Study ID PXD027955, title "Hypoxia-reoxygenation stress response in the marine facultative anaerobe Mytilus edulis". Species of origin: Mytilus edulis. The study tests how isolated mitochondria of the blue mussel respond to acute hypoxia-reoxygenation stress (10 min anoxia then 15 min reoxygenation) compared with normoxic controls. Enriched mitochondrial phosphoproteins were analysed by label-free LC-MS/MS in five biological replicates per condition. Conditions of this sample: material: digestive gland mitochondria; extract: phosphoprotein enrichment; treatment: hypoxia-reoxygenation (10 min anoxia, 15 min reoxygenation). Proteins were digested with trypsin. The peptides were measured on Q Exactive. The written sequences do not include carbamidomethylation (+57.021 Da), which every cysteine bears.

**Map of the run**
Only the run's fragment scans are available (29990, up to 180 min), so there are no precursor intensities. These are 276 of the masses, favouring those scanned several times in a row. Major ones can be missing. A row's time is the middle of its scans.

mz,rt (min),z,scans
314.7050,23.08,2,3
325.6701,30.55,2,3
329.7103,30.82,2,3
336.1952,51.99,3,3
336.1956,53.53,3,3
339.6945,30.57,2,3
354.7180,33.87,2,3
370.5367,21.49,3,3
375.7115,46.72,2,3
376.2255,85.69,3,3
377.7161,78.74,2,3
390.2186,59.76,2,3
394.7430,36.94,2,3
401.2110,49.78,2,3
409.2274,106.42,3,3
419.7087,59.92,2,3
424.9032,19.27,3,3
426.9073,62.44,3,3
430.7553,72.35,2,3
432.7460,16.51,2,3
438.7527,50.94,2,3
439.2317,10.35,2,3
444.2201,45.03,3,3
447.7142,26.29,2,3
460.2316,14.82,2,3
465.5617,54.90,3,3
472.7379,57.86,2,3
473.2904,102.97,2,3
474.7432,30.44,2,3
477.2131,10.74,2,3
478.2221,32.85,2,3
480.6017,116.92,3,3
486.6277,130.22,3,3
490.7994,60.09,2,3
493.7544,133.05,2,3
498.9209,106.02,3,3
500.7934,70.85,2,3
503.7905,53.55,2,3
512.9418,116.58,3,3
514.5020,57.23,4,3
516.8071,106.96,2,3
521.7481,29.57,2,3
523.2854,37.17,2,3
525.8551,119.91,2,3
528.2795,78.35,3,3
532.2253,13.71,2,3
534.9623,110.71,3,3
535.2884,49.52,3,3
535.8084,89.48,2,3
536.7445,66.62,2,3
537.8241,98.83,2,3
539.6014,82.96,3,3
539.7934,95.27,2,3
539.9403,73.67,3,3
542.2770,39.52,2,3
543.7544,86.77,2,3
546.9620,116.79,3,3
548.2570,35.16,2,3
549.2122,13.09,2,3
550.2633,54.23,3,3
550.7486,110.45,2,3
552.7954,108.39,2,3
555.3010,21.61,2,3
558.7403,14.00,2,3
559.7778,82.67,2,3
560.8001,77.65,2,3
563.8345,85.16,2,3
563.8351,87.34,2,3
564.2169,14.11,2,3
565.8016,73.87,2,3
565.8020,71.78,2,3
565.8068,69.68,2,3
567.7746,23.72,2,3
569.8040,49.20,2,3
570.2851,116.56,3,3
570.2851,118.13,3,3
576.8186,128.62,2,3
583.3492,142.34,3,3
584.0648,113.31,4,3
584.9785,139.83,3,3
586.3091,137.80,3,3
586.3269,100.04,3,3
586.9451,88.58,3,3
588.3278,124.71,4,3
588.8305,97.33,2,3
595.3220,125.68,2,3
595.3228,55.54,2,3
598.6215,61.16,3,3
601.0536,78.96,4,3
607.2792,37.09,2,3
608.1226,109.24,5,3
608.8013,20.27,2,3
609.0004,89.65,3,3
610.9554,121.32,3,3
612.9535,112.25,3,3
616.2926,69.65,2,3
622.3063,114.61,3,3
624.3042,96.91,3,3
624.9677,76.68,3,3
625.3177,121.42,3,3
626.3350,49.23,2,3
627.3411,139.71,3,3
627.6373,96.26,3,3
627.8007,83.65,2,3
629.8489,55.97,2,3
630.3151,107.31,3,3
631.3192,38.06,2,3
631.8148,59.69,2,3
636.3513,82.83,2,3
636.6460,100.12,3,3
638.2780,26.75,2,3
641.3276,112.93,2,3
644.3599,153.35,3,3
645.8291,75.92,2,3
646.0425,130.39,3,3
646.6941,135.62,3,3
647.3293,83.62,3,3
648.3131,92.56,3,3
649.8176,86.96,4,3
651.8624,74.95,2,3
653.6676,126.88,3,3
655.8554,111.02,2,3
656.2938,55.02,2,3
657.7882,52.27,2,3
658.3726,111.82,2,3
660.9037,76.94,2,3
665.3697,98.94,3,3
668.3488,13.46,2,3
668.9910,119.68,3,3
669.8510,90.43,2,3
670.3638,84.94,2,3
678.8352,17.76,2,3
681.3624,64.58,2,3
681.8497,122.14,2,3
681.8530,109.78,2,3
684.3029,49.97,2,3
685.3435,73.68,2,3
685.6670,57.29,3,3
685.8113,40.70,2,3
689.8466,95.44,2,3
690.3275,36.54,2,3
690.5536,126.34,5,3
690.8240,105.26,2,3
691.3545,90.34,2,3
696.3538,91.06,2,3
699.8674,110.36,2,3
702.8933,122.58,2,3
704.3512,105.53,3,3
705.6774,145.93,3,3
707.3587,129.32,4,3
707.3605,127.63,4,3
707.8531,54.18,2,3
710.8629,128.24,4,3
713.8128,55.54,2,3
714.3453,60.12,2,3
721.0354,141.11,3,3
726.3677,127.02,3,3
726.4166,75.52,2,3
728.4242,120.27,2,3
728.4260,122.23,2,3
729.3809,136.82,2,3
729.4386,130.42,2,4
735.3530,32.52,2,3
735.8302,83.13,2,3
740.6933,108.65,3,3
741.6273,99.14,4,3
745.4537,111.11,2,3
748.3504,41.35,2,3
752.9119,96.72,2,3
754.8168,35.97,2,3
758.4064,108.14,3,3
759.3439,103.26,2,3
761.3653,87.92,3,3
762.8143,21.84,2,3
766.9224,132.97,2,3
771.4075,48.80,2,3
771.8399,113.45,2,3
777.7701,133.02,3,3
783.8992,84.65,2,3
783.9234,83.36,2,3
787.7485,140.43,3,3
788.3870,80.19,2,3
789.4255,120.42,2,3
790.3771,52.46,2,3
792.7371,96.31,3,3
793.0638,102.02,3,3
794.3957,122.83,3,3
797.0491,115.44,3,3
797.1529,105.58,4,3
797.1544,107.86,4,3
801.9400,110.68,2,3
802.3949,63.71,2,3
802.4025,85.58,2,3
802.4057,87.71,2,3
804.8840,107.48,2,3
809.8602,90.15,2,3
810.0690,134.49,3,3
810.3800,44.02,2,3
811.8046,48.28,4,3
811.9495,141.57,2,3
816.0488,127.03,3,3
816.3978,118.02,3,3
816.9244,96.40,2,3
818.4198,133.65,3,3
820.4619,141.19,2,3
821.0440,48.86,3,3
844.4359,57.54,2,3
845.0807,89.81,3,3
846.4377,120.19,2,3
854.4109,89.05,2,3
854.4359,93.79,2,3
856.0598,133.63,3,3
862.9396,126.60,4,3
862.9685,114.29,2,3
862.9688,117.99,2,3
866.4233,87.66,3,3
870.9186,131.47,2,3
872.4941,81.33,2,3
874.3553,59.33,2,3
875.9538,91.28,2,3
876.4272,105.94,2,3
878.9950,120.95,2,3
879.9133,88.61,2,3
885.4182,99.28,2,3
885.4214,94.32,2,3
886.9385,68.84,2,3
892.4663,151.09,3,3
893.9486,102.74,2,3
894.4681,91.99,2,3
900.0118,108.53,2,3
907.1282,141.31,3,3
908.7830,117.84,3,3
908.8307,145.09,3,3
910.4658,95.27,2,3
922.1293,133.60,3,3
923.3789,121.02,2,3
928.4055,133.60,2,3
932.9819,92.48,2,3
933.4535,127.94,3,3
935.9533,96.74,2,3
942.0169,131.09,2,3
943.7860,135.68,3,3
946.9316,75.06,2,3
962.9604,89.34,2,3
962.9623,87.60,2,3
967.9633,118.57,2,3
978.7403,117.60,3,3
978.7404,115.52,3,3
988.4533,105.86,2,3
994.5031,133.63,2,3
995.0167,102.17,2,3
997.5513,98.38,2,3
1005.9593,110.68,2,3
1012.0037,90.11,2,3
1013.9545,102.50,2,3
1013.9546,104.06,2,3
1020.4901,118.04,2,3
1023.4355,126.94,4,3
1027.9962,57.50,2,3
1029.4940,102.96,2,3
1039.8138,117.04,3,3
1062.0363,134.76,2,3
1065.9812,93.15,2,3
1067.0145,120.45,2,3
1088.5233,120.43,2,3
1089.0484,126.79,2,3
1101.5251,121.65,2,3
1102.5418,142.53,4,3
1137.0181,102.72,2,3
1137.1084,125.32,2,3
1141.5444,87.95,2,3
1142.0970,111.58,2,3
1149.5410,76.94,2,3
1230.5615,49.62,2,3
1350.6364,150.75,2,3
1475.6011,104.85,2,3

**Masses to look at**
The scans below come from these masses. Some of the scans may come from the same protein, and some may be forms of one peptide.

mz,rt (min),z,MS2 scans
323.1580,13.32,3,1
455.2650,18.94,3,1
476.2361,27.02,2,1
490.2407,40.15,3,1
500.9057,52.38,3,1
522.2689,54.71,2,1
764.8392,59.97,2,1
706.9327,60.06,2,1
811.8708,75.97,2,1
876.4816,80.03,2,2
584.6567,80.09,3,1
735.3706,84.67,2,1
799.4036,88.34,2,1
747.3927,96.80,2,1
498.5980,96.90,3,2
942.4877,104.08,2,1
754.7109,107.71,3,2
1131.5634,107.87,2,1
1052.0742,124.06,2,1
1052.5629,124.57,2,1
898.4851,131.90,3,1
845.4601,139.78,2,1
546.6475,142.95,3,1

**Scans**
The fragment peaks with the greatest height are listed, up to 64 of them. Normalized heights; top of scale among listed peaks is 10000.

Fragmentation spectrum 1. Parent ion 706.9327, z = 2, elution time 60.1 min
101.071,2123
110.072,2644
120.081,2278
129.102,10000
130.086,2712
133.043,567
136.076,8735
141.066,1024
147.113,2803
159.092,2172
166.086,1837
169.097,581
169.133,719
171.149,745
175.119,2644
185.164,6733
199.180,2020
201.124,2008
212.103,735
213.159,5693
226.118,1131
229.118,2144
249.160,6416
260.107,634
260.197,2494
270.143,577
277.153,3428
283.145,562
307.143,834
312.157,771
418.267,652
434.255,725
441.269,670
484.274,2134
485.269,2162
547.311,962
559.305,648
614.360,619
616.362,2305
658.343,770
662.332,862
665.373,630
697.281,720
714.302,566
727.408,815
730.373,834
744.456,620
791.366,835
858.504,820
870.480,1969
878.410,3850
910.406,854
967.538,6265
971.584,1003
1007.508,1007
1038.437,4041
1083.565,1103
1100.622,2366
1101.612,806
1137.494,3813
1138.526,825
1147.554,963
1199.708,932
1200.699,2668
Assignments: 260.197 y2; 616.362 y6; 744.456 y7; 858.504 y8; 971.584 y9; 1100.622 y10; 1199.708 y11; 213.159 b2; 441.269 b4; 185.164 a2
Sequences that fit:
#1 IVVELNKPATSKL at M+1 (prob. 99%)

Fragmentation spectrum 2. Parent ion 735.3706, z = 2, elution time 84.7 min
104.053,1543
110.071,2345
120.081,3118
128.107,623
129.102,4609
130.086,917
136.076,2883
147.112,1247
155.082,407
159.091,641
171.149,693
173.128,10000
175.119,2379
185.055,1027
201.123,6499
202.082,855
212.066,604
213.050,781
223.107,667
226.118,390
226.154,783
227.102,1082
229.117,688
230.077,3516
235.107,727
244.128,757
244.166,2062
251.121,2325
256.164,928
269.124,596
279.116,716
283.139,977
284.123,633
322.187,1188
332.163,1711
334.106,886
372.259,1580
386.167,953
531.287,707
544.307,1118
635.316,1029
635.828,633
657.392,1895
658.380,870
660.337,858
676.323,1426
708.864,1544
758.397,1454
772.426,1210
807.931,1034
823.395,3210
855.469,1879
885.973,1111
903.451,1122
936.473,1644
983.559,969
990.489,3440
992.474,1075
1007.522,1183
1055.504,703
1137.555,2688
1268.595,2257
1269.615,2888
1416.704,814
Assignments: 147.112 y1; 244.166 y2; 372.259 y3; 544.307 y5; 657.392 y6; 903.451 y8; 990.489 y9; 1137.555 y10; 1268.595 y11; 201.123 b2; 332.163 b3; 129.102 y1-H2O; 130.086 y1-NH3; 226.154 y2-H2O; 173.128 a2; 229.117 internal-DL; 235.107 internal-FS; 244.128 internal-DK; 251.121 internal-MF-CO; 279.116 internal-MF; 334.106 internal-SMD; 104.053 imm. M; 120.081 imm. F
Sequences that fit:
#1 TVMFSMDLGDKPK at M+1 (prob. 90%)

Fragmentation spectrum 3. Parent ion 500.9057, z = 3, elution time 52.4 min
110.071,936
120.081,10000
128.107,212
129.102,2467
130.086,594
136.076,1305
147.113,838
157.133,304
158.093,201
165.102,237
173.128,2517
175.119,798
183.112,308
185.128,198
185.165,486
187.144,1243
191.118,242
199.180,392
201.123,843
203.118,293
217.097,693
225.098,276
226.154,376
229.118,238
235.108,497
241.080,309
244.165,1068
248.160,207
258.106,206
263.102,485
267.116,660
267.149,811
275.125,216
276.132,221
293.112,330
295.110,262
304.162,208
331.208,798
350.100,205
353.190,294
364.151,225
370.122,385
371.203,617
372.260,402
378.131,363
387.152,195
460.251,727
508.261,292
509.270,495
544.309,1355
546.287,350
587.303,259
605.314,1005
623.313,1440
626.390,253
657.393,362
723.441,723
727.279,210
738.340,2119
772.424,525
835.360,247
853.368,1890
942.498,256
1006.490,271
Assignments: 147.113 y1; 244.165 y2; 372.260 y3; 544.309 y5; 657.393 y6; 772.424 y7; 1006.490 y9; 201.123 b2; 129.102 y1-H2O; 130.086 y1-NH3; 226.154 y2-H2O; 183.112 b2-H2O; 173.128 a2; 350.100 internal-SM[+15.9949]D; 120.081 imm. F
Sequences that fit:
#1 TVM[+15.9949]FSM[+15.9949]DLGDKPK (prob. 99%)

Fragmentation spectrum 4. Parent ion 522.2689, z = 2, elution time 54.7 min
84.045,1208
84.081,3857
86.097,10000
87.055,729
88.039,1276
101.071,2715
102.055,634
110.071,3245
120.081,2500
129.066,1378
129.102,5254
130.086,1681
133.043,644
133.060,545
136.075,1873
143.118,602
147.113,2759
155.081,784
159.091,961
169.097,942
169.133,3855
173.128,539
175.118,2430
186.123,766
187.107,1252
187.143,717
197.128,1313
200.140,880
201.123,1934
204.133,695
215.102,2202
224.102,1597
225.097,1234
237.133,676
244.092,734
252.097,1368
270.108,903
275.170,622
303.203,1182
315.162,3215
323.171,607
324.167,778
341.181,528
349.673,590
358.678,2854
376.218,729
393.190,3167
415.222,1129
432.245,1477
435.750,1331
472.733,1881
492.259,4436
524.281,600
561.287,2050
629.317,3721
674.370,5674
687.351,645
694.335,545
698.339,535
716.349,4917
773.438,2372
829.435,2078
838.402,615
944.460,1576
Assignments: 175.118 y1; 393.190 y3; 492.259 y4; 629.317 y5; 315.162 y5++; 716.349 y6; 358.678 y6++; 829.435 y7; 944.460 y8; 472.733 y8++; 215.102 b2; 415.222 b4; 698.339 y6-H2O; 349.673 y6-H2O++; 187.107 a2; 173.128 internal-LS-CO; 201.123 internal-LS; 225.097 internal-SH; 237.133 internal-HV; 324.167 internal-SHV; 86.097 imm. L/I; 88.039 imm. D; 110.071 imm. H
Sequences that fit:
#1 VDLSHVSMR (prob. 99%)

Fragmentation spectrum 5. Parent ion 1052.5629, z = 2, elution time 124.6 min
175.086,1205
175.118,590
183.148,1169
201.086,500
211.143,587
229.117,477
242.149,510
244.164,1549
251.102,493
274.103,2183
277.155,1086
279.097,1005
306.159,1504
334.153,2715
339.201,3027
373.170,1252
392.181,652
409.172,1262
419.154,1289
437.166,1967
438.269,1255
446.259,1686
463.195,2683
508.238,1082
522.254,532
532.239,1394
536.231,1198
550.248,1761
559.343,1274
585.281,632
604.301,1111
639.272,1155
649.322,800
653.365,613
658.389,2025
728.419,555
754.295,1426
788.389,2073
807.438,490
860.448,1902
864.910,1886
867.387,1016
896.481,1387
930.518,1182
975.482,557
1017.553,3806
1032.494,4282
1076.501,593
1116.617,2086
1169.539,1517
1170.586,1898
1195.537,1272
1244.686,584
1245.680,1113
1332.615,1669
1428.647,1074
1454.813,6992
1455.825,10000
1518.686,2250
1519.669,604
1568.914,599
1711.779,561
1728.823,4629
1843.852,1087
Assignments: 446.259 y4; 559.343 y5; 930.518 y10; 1017.553 y11; 1116.617 y12; 1244.686 y13; 1454.813 y15; 373.170 b4; 536.231 b5; 649.322 b6; 508.238 a5; 274.103 internal-SAD; 339.201 internal-PLQ; 392.181 internal-DYL; 437.166 internal-SADY; 438.269 internal-PLQV; 1245.680 y13 isotope; 1455.825 y15 isotope
Sequences that fit:
#1 VSADYLPLQVSGATAAIALDK at M+1 (prob. 50%)
#2 VSADYLPLQ[+0.9840]VSGATAAIALDK (prob. 30%)
A deamidated peptide is hard to tell from a heavier isotope of the unmodified one.

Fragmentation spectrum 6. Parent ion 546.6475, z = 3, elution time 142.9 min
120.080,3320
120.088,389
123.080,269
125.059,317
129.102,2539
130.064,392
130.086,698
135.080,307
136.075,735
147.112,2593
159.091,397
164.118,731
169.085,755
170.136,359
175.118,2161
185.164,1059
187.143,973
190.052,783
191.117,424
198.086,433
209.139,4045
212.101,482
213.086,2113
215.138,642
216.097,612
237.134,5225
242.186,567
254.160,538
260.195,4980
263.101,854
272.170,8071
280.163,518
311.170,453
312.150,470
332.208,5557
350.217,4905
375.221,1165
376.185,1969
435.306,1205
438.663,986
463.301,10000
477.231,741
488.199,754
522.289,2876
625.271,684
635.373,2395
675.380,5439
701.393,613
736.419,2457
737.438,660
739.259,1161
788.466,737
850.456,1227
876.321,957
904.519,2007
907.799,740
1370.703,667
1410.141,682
Assignments: 147.112 y1; 260.195 y2; 375.221 y3; 522.289 y4; 635.373 y5; 736.419 y6; 850.456 y7; 701.393 y12++; 237.134 b2; 350.217 b3; 463.301 b4; 675.380 b6; 788.466 b7; 129.102 y1-H2O; 130.086 y1-NH3; 242.186 y2-H2O; 332.208 b3-H2O; 209.139 a2; 435.306 a4; 187.143 internal-TL-CO; 198.086 internal-NT-H2O; 213.086 internal-PD; 215.138 internal-TL; 216.097 internal-NT; 263.101 internal-FD; 376.185 internal-LFD; 477.231 internal-TLFD; 120.080 imm. F
Sequences that fit:
#1 HVLLPDLNTLFDLK (prob. 99%)

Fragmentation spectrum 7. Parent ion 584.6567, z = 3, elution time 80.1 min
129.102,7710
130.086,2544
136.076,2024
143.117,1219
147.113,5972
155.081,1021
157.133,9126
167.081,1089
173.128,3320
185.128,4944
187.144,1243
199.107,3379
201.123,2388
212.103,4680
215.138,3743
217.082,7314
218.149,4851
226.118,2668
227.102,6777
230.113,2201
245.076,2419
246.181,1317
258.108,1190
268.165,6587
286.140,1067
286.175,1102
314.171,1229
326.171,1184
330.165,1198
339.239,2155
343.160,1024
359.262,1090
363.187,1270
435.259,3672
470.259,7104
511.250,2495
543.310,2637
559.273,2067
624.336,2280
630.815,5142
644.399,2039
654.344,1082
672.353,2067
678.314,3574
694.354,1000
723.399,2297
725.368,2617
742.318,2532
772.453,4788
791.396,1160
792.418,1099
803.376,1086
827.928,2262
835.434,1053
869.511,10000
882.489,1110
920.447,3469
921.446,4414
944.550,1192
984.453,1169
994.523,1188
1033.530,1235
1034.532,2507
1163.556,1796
Assignments: 147.113 y1; 246.181 y2; 359.262 y3; 644.399 y6; 772.453 y8; 869.511 y9; 435.259 y9++; 215.138 b2; 559.273 b5; 672.353 b6; 129.102 y1-H2O; 130.086 y1-NH3; 326.171 b3-NH3; 654.344 b6-H2O; 187.144 a2; 226.118 internal-PGA; 258.108 internal-AGE; 286.140 internal-GEV; 330.165 internal-ESL; 511.250 internal-PGAGEV
Sequences that fit:
#1 ITQESLPNPGAGEVLVK (prob. 99%)

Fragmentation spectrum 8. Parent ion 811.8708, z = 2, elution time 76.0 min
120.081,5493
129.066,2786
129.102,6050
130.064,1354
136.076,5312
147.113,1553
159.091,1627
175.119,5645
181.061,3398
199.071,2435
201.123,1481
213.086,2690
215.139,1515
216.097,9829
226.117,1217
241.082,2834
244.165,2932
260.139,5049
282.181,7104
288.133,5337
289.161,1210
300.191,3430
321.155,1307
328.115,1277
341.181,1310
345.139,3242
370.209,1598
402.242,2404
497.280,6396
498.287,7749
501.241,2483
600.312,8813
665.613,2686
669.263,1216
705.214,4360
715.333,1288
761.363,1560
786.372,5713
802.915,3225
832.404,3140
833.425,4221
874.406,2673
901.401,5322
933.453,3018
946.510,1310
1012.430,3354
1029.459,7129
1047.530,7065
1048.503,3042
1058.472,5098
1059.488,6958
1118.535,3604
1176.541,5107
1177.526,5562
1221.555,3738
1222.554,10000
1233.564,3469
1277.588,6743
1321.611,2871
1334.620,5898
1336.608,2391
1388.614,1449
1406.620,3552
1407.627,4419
Assignments: 175.119 y1; 501.241 y3; 600.312 y4; 715.333 y5; 786.372 y6; 901.401 y7; 1029.459 y8; 1176.541 y9; 1277.588 y10; 1406.620 y11; 321.155 y2-NH3; 1012.430 y8-NH3; 1388.614 y11-H2O; 120.081 imm. F; 136.076 imm. Y; 1407.627 y11 isotope
Sequences that fit:
#1 SKETFQDADVYYR at M+1 (prob. 90%)

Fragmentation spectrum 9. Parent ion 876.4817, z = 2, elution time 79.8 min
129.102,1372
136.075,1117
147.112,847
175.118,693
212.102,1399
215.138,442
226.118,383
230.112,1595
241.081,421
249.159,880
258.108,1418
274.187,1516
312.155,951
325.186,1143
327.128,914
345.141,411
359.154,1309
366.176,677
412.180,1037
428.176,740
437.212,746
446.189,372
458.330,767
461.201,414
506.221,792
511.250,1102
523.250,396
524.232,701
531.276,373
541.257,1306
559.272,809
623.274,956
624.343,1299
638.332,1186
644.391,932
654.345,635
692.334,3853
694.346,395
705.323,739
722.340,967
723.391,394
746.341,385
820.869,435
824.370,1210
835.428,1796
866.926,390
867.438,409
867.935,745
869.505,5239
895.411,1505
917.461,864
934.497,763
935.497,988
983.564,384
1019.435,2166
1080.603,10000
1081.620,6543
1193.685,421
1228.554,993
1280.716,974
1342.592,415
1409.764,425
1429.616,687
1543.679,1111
The same neutral mass as scan 7, at another charge and at about the same time. The peaks in common include that scan's b2, b5, y1, y6 and y9.
Assignments: 147.112 y1; 458.330 y4; 644.391 y6; 869.505 y9; 1080.603 y11; 1193.685 y12; 1280.716 y13; 1409.764 y14; 215.138 b2; 559.272 b5; 129.102 y1-H2O; 325.186 b3-H2O; 541.257 b5-H2O; 654.345 b6-H2O; 531.276 a5; 226.118 internal-PGA; 258.108 internal-AGE; 327.128 internal-QES-H2O; 345.141 internal-QES; 359.154 internal-TQE; 366.176 internal-PNPG; 412.180 internal-PGAGE; 437.212 internal-PNPGA; 446.189 internal-TQES; 511.250 internal-PGAGEV
Sequences that fit:
#1 ITQESLPNPGAGEVLVK (prob. 99%)

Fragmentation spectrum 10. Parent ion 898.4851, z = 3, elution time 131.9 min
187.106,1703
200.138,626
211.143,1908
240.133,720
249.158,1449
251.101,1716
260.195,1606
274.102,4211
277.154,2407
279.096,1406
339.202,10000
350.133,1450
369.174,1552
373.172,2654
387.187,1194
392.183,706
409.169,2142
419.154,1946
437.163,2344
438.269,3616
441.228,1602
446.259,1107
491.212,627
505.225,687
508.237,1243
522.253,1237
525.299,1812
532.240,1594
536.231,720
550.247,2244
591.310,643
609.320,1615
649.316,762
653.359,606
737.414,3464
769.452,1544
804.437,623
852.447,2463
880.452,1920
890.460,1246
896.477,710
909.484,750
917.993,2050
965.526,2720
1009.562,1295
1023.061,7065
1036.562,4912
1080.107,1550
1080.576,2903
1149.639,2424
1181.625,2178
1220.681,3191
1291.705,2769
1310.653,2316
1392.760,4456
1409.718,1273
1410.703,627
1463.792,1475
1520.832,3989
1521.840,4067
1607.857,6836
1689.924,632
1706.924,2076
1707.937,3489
Assignments: 260.195 y2; 446.259 y4; 609.320 y5; 737.414 y6; 852.447 y7; 965.526 y8; 1036.562 y9; 1149.639 y10; 1220.681 y11; 1291.705 y12; 1392.760 y13; 1463.792 y14; 1520.832 y15; 1607.857 y16; 804.437 y16++; 1706.924 y17; 917.993 y18++; 1023.061 y20++; 187.106 b2; 373.172 b4; 536.231 b5; 649.316 b6; 591.310 y5-H2O; 909.484 y18-NH3++; 240.133 b3-H2O; 508.237 a5; 211.143 internal-LP; 249.158 internal-YL-CO; 251.101 internal-DY-CO; 274.102 internal-SAD; 277.154 internal-YL; 279.096 internal-DY; 339.202 internal-PLQ; 350.133 internal-ADY; 437.163 internal-SADY; 438.269 internal-PLQV; 525.299 internal-PLQVS; 1521.840 y15 isotope; 1707.937 y17 isotope
Sequences that fit:
#1 VSADYLPLQVSGATAAIALDKYGELK (prob. 99%)

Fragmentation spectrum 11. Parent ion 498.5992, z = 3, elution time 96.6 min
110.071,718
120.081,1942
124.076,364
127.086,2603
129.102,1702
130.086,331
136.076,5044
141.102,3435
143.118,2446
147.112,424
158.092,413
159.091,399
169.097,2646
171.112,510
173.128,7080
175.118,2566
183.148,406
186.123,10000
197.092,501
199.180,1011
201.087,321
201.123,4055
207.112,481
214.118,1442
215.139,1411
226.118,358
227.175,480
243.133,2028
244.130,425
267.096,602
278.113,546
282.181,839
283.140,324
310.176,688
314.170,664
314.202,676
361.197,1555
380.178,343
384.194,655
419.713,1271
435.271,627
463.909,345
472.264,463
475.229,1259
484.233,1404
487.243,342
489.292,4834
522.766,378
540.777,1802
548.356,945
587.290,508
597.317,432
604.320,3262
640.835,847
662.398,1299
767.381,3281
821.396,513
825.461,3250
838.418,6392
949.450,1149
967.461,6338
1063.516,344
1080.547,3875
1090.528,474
Assignments: 175.118 y1; 361.197 y2; 489.292 y3; 604.320 y4; 767.381 y5; 384.194 y5++; 838.418 y6; 419.713 y6++; 967.461 y7; 484.233 y7++; 1080.547 y8; 540.777 y8++; 597.317 y9++; 640.835 y10++; 214.118 b2; 158.092 y1-NH3; 472.264 y3-NH3; 587.290 y4-NH3; 821.396 y6-NH3; 949.450 y7-H2O; 475.229 y7-H2O++; 1063.516 y8-NH3; 197.092 b2-NH3; 283.140 b3-H2O; 186.123 a2; 173.128 internal-SL-CO; 199.180 internal-LL-CO; 201.087 internal-EA; 201.123 internal-SL; 215.139 internal-LE-CO; 227.175 internal-LL; 243.133 internal-LE; 244.130 internal-DK; 314.170 internal-LEA; 136.076 imm. Y; 159.091 imm. W
Sequences that fit:
#1 NVSLLEAYDKWR (prob. 99%)

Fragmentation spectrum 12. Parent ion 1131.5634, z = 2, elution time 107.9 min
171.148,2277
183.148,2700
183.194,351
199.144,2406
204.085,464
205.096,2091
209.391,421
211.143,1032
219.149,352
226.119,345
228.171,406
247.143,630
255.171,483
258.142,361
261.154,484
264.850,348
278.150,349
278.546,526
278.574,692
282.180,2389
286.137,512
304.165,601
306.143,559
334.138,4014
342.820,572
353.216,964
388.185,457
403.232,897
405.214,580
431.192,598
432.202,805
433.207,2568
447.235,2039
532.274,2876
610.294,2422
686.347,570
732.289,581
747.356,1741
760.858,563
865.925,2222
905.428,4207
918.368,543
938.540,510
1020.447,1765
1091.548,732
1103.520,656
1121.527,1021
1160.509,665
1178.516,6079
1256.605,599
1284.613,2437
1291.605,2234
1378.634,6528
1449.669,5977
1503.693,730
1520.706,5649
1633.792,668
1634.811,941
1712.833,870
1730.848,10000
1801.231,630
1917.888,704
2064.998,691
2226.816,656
Assignments: 261.154 y2; 447.235 y3; 610.294 y4; 747.356 y5; 905.428 y7; 1020.447 y8; 1178.516 y10; 1291.605 y11; 1378.634 y12; 1449.669 y13; 1520.706 y14; 760.858 y14++; 1633.792 y15; 1730.848 y16; 865.925 y16++; 199.144 b2; 403.232 b4; 532.274 b5; 1160.509 y10-H2O; 1503.693 y14-NH3; 1712.833 y16-H2O; 1634.811 b17-H2O; 171.148 a2; 183.148 internal-PI-CO; 205.096 internal-FG; 211.143 internal-PI; 219.149 internal-VF-CO; 247.143 internal-VF; 258.142 internal-SLG; 282.180 internal-PIA; 304.165 internal-VFG; 334.138 internal-FGE; 353.216 internal-PIAA; 431.192 internal-FGEP; 433.207 internal-VFGE
Sequences that fit:
#1 VVFGEPIAASLGTDGTHYWNK (prob. 99%)

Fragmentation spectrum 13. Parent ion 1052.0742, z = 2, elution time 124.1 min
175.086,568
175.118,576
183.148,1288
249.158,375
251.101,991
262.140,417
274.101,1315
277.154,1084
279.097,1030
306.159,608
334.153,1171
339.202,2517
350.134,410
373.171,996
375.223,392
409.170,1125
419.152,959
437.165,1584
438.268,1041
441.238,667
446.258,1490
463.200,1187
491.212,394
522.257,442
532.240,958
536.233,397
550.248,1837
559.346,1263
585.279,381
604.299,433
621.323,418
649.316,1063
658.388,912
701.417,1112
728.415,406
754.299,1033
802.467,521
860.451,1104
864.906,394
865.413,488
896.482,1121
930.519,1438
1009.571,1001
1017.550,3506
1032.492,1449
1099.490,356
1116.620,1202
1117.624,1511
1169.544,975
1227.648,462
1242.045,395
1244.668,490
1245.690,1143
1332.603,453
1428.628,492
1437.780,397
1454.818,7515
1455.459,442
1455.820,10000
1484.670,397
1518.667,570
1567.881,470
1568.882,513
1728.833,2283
Against scan 10, the neutral mass is about 590.30 Da lighter. The peaks in common include scan 10's b4, b5 and b6. Moved by the same mass: that scan's y7 to 262.140 (y2 here), y8 to 375.223 (y3 here), y9 to 446.258 (y4 here), y10 to 559.346 (y5 here), y12 to 701.417 (y7 here).
Assignments: 262.140 y2; 375.223 y3; 446.258 y4; 559.346 y5; 701.417 y7; 802.467 y8; 930.519 y10; 1017.550 y11; 1116.620 y12; 1244.668 y13; 1454.818 y15; 1567.881 y16; 373.171 b4; 536.233 b5; 649.316 b6; 1227.648 y13-NH3; 1437.780 y15-NH3; 621.323 a6; 274.101 internal-SAD; 339.202 internal-PLQ; 350.134 internal-ADY; 437.165 internal-SADY; 438.268 internal-PLQV; 1117.624 y12 isotope; 1455.820 y15 isotope; 1568.882 y16 isotope
Sequences that fit:
#1 VSADYLPLQVSGATAAIALDK (prob. 99%)

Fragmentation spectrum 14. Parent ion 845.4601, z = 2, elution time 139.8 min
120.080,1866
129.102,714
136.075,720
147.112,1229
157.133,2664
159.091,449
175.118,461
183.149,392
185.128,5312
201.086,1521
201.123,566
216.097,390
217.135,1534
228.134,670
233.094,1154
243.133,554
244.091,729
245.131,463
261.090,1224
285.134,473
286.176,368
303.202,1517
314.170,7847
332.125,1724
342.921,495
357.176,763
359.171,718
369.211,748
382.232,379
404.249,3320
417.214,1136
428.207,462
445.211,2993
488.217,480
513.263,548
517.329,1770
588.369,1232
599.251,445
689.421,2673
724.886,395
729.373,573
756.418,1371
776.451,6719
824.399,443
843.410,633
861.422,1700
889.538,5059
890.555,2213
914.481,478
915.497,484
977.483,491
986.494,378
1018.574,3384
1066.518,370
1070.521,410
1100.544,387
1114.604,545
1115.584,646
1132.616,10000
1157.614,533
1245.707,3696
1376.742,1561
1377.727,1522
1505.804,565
Assignments: 147.112 y1; 303.202 y3; 404.249 y4; 517.329 y5; 588.369 y6; 689.421 y7; 776.451 y8; 889.538 y9; 1018.574 y10; 1132.616 y11; 1245.707 y12; 1376.742 y13; 1505.804 y14; 185.128 b2; 314.170 b3; 445.211 b4; 129.102 y1-H2O; 1114.604 y11-H2O; 1115.584 y11-NH3; 157.133 a2; 286.176 a3; 417.214 a4; 201.086 internal-AE; 201.123 internal-LS; 216.097 internal-NE-CO; 217.135 internal-MI-CO; 228.134 internal-IN; 233.094 internal-EM-CO; 243.133 internal-EL; 244.091 internal-NE; 245.131 internal-MI; 261.090 internal-EM; 332.125 internal-AEM; 357.176 internal-INE; 359.171 internal-MIN; 488.217 internal-EMIN
Sequences that fit:
#1 LAEMINELSTALTGVK (prob. 99%)

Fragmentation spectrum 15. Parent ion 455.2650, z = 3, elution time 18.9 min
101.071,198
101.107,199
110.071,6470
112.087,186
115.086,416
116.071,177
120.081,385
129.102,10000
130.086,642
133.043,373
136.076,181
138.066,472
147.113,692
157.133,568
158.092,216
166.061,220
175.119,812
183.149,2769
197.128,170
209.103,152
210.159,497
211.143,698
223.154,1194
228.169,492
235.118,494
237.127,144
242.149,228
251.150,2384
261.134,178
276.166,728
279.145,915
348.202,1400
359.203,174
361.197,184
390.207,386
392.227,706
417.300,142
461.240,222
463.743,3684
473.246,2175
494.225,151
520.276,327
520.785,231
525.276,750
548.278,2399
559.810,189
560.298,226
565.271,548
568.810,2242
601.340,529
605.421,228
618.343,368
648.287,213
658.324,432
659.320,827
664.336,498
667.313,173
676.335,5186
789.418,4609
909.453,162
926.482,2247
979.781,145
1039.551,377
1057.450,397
Assignments: 175.119 y1; 390.207 y3; 461.240 y4; 548.278 y5; 676.335 y6; 789.418 y7; 926.482 y8; 463.743 y8++; 1039.551 y9; 520.276 y9++; 568.810 y10++; 618.343 y11++; 228.169 b2; 158.092 y1-NH3; 658.324 y6-H2O; 909.453 y8-NH3; 559.810 y10-H2O++; 560.298 y10-NH3++; 210.159 b2-H2O; 211.143 b2-NH3; 101.107 a1; 197.128 internal-VP; 223.154 internal-IH-CO; 242.149 internal-LQ; 251.150 internal-IH; 348.202 internal-PIH; 101.071 imm. Q; 110.071 imm. H; 112.087 imm. R-NH3
Sequences that fit:
#1 KVPIHLQSAQSR (prob. 99%)

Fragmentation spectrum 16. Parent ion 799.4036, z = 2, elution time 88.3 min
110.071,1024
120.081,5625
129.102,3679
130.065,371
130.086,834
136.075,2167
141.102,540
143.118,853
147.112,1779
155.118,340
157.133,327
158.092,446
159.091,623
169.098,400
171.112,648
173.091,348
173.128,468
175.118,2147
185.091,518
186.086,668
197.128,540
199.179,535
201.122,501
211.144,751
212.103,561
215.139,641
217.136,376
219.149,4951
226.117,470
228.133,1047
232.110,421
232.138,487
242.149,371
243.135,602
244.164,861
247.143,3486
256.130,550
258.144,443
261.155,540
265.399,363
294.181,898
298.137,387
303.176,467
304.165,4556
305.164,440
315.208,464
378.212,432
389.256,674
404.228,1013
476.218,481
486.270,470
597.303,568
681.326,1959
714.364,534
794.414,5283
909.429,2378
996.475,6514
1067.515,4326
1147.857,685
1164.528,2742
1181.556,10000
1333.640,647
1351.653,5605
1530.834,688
Assignments: 175.118 y1; 232.138 y2; 303.176 y3; 404.228 y4; 681.326 y6; 794.414 y7; 909.429 y8; 996.475 y9; 1067.515 y10; 1181.556 y11; 1351.653 y13; 247.143 b2; 304.165 b3; 158.092 y1-NH3; 1164.528 y11-NH3; 1333.640 y13-H2O; 219.149 a2; 143.118 internal-GI-CO; 171.112 internal-GI; 173.091 internal-TA; 186.086 internal-NA; 228.133 internal-IN; 120.081 imm. F; 136.075 imm. Y
Sequences that fit:
#1 FVGINASDINYTAGR (prob. 99%)

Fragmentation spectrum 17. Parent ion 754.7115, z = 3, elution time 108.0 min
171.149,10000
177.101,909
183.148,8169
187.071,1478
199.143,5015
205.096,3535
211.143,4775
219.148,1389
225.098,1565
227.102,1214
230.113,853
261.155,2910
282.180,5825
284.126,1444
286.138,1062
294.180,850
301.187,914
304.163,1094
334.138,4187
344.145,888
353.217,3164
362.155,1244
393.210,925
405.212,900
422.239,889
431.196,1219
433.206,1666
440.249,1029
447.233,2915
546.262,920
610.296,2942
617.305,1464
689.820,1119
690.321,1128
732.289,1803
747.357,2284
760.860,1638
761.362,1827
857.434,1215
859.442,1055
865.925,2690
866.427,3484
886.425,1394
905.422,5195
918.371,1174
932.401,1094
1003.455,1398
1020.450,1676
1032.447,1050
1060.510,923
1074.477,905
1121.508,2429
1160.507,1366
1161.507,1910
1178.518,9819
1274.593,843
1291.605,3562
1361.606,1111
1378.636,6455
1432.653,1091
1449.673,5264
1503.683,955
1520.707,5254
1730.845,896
The same neutral mass as scan 12, in a different charge state and at about the same time. Recurring here: scan 12's y10, y11, y12, y13, y14, y14++, y16 and y16++.
Assignments: 261.155 y2; 447.233 y3; 610.296 y4; 747.357 y5; 905.422 y7; 1020.450 y8; 1178.518 y10; 1291.605 y11; 1378.636 y12; 689.820 y12++; 1449.673 y13; 1520.707 y14; 760.860 y14++; 1730.845 y16; 865.925 y16++; 199.143 b2; 1160.507 y10-H2O; 1361.606 y12-NH3; 1432.653 y13-NH3; 1503.683 y14-NH3; 171.149 a2; 177.101 internal-FG-CO; 183.148 internal-PI-CO; 187.071 internal-GE; 205.096 internal-FG; 211.143 internal-PI; 227.102 internal-EP; 230.113 internal-AAS; 282.180 internal-PIA; 284.126 internal-GEP; 304.163 internal-VFG; 334.138 internal-FGE; 353.217 internal-PIAA; 433.206 internal-VFGE; 440.249 internal-PIAAS; 690.321 y12++ isotope; 761.362 y14++ isotope; 866.427 y16++ isotope; 1161.507 y10-H2O isotope
Sequences that fit:
#1 VVFGEPIAASLGTDGTHYWNK (prob. 99%)

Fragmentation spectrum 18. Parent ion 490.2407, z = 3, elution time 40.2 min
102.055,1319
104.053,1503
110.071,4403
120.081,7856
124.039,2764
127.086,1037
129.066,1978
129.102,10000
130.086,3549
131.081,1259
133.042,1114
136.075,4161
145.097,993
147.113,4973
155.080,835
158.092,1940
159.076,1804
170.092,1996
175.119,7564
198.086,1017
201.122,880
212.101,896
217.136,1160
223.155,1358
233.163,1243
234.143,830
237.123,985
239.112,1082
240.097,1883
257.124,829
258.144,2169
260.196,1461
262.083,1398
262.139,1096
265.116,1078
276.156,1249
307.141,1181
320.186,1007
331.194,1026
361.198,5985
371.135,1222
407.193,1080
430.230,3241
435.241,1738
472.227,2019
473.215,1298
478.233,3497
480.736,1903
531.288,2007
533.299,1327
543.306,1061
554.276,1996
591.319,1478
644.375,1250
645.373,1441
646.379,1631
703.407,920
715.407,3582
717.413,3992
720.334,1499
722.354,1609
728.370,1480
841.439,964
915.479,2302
Assignments: no ion series assigned
Sequences that fit: no peptide assigned

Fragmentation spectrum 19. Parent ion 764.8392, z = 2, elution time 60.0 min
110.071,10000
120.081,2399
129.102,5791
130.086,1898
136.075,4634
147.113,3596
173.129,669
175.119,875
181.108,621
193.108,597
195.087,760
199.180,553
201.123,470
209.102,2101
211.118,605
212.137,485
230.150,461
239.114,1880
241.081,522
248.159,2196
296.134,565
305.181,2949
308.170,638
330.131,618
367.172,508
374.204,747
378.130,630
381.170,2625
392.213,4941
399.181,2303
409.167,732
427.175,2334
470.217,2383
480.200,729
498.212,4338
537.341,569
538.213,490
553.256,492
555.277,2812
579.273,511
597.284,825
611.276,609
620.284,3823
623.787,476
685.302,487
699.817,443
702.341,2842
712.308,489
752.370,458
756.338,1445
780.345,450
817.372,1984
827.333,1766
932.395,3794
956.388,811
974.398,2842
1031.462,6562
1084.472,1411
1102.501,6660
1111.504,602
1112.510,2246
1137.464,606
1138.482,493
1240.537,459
Assignments: 147.113 y1; 248.159 y2; 305.181 y3; 392.213 y4; 555.277 y5; 702.341 y6; 817.372 y7; 932.395 y8; 1031.462 y9; 1102.501 y10; 620.284 y11++; 427.175 b4; 498.212 b5; 597.284 b6; 712.308 b7; 827.333 b8; 974.398 b9; 1137.464 b10; 129.102 y1-H2O; 130.086 y1-NH3; 230.150 y2-H2O; 374.204 y4-H2O; 611.276 y11-H2O++; 409.167 b4-H2O; 480.200 b5-H2O; 579.273 b6-H2O; 956.388 b9-H2O; 399.181 a4; 470.217 a5; 181.108 internal-HA-CO; 209.102 internal-HA; 211.118 internal-TH-CO; 239.114 internal-TH; 296.134 internal-GTH; 308.170 internal-HAV; 330.131 internal-VDD; 367.172 internal-GTHA; 378.130 internal-DDF; 110.071 imm. H; 120.081 imm. F; 136.075 imm. Y
Sequences that fit:
#1 MGTHAVDDFYSGTK (prob. 99%)

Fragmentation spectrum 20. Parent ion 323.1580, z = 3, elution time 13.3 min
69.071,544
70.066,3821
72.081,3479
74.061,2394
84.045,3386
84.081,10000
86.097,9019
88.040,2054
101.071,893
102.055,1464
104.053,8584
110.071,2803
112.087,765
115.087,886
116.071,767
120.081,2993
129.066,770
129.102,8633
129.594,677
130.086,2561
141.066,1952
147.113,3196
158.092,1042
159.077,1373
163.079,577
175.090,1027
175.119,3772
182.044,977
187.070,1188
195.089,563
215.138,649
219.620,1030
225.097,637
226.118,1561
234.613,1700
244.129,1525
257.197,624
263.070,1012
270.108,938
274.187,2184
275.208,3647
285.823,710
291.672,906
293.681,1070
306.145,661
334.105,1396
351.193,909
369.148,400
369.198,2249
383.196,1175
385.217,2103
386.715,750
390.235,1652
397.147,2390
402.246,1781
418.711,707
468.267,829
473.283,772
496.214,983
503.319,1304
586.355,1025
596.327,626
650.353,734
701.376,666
Assignments: 147.113 y1; 74.061 y1++; 275.208 y2; 390.235 y3; 503.319 y4; 650.353 y5; 383.196 y6++; 418.711 y7++; 129.102 y1-H2O; 130.086 y1-NH3; 257.197 y2-H2O; 129.594 y2-NH3++; 586.355 y5-CH4SO; 351.193 y6-CH4SO++; 386.715 y7-CH4SO++; 175.090 a2; 334.105 internal-ADM[+15.9949]; 84.081 imm. K-NH3; 86.097 imm. L/I; 88.040 imm. D; 104.053 imm. M
Sequences that fit:
#1 MADM[+15.9949]IDKK (prob. 95%)
Looks chimeric with: DSHGVAQVR, 3+, precursor 323.50. Ions: 175.119 y1; 274.187 y2; 397.147 b4; 402.246 y3; 473.283 y4; 496.214 b5

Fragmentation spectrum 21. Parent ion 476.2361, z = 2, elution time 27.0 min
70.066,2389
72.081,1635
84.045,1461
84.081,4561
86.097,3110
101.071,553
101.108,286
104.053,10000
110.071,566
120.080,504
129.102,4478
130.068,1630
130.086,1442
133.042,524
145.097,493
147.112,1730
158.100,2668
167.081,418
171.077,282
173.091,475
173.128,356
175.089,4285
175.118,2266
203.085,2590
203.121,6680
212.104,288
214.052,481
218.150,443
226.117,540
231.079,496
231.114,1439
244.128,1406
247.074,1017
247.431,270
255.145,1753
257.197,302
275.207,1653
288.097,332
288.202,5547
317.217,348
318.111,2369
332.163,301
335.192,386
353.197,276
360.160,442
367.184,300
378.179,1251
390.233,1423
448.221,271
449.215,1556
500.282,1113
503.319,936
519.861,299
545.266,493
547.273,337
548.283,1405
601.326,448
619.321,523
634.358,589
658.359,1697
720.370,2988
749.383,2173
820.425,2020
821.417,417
Against scan 20, the neutral mass is about 15.99 Da lighter. Shared peaks include scan 20's y1, y2, y3 and y4. Moved by the same mass: that scan's y5 to 634.358.
Assignments: 147.112 y1; 275.207 y2; 390.233 y3; 503.319 y4; 634.358 y5; 749.383 y6; 820.425 y7; 203.085 b2; 318.111 b3; 129.102 y1-H2O; 130.086 y1-NH3; 257.197 y2-H2O; 175.089 a2; 360.160 internal-DMI; 84.081 imm. K-NH3; 86.097 imm. L/I; 101.108 imm. K; 104.053 imm. M
Sequences that fit:
#1 MADMIDKK (prob. 99%)

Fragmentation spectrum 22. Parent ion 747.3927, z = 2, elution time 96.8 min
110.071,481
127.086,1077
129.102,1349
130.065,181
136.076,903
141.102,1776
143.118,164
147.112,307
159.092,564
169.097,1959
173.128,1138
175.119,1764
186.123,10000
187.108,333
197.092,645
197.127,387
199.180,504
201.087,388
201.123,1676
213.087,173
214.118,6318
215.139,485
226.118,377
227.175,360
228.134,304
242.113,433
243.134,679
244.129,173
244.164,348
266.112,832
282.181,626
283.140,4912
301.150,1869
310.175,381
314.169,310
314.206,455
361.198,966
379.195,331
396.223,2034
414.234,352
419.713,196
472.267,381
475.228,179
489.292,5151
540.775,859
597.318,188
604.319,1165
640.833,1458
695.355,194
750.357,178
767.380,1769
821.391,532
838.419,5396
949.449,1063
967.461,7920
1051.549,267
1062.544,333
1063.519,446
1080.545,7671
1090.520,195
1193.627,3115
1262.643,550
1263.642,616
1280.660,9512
The same neutral mass as scan 11, in a different charge state and at about the same time. Recurring here: scan 11's y5, y6, y6++, y7, y8, y8++, y9++ and y10++.
Assignments: 175.119 y1; 361.198 y2; 489.292 y3; 604.319 y4; 767.380 y5; 838.419 y6; 419.713 y6++; 967.461 y7; 1080.545 y8; 540.775 y8++; 1193.627 y9; 597.318 y9++; 1280.660 y10; 640.833 y10++; 214.118 b2; 301.150 b3; 414.234 b4; 472.267 y3-NH3; 750.357 y5-NH3; 821.391 y6-NH3; 949.449 y7-H2O; 475.228 y7-H2O++; 1062.544 y8-H2O; 1063.519 y8-NH3; 1262.643 y10-H2O; 1263.642 y10-NH3; 197.092 b2-NH3; 283.140 b3-H2O; 396.223 b4-H2O; 186.123 a2; 169.097 internal-VS-H2O; 173.128 internal-SL-CO; 187.108 internal-VS; 199.180 internal-LL-CO; 201.087 internal-EA; 201.123 internal-SL; 215.139 internal-LE-CO; 227.175 internal-LL; 243.134 internal-LE; 244.129 internal-DK; 314.169 internal-LEA; 314.206 internal-SLL; 136.076 imm. Y; 159.092 imm. W
Sequences that fit:
#1 NVSLLEAYDKWR (prob. 99%)

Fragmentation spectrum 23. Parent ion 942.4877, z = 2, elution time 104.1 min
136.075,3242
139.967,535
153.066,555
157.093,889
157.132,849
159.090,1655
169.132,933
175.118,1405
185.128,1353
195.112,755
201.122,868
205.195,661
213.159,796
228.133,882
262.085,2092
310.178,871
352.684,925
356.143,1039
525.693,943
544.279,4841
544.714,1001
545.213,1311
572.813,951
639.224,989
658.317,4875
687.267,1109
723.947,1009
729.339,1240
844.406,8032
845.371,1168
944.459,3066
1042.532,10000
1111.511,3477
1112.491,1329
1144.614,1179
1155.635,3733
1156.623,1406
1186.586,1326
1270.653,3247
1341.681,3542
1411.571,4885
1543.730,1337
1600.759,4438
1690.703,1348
Assignments: 175.118 y1; 544.279 y5; 658.317 y6; 844.406 y7; 1042.532 y9; 1155.635 y10; 1270.653 y11; 1341.681 y12; 1543.730 y14; 1600.759 y15; 185.128 b2; 729.339 b8; 157.132 a2; 213.159 internal-IV; 228.133 internal-AVG; 159.090 imm. W
Sequences that fit:
#1 IAVGSDADIVVWNPNASR (prob. 99%)

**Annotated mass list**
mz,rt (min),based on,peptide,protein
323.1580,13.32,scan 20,MADM[+15.9949]IDKK,PTGR3 (A0A8S3PQQ4)
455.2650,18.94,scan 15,KVPIHLQSAQSR,dihydropyrimidinase (A0A8S3UCQ4)
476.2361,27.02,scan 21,MADMIDKK,PTGR3 (A0A8S3PQQ4)
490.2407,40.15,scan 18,not assigned,-
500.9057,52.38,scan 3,TVM[+15.9949]FSM[+15.9949]DLGDKPK,TMED2 (A0A8S3VIF2)
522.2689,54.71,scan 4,VDLSHVSMR,Uncharacterized protein (A0A8S3UH89)
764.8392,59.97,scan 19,MGTHAVDDFYSGTK,dihydropyrimidinase (A0A8S3UCQ4)
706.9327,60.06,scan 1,IVVELNKPATSKL at M+1,PTGR3 (A0A8S3PQQ4)
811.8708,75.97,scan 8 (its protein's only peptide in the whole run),SKETFQDADVYYR at M+1,DEP domain-containing protein (A0A8S3Q908) (rests on one peptide)
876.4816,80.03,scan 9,ITQESLPNPGAGEVLVK,PTGR3 (A0A8S3PQQ4)
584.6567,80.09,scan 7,ITQESLPNPGAGEVLVK,PTGR3 (A0A8S3PQQ4)
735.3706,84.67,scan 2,TVMFSMDLGDKPK at M+1,TMED2 (A0A8S3VIF2)
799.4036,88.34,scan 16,FVGINASDINYTAGR,PTGR3 (A0A8S3PQQ4)
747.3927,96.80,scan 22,NVSLLEAYDKWR,dihydropyrimidinase (A0A8S3UCQ4)
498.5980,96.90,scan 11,NVSLLEAYDKWR,dihydropyrimidinase (A0A8S3UCQ4)
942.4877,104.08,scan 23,IAVGSDADIVVWNPNASR,dihydropyrimidinase (A0A8S3UCQ4)
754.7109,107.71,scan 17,VVFGEPIAASLGTDGTHYWNK,dihydropyrimidinase (A0A8S3UCQ4)
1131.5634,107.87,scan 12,VVFGEPIAASLGTDGTHYWNK,dihydropyrimidinase (A0A8S3UCQ4)
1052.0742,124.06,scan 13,VSADYLPLQVSGATAAIALDK,PTGR3 (A0A8S3PQQ4)
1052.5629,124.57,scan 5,VSADYLPLQVSGATAAIALDK at M+1 (uncertain),PTGR3 (A0A8S3PQQ4)
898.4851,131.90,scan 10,VSADYLPLQVSGATAAIALDKYGELK,PTGR3 (A0A8S3PQQ4)
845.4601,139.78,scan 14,LAEMINELSTALTGVK,TMED2 (A0A8S3VIF2)
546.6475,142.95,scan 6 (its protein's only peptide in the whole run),HVLLPDLNTLFDLK,PPM1E (A0A8S3T1Q7) (rests on one peptide)

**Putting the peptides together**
- Scans 1, 5, 7, 9, 10, 13, 16, 20 and 21: 6 peptides of PTGR3 (MEDL_757, A0A8S3PQQ4). These scans cover residues 28-44, 47-61, 120-145, 593-600 and 639-651 of its 651 residues.
- Scans 2, 3 and 14: 2 peptides of TMED2 (MEDL_67900, A0A8S3VIF2). These scans cover residues 108-120 and 134-149 of its 205 residues.
- Scans 11, 12, 15, 17, 19, 22 and 23: 5 peptides of dihydropyrimidinase (MEDL_51072, A0A8S3UCQ4). These scans cover residues 8-19, 84-97, 116-127, 276-296 and 391-408 of its 587 residues.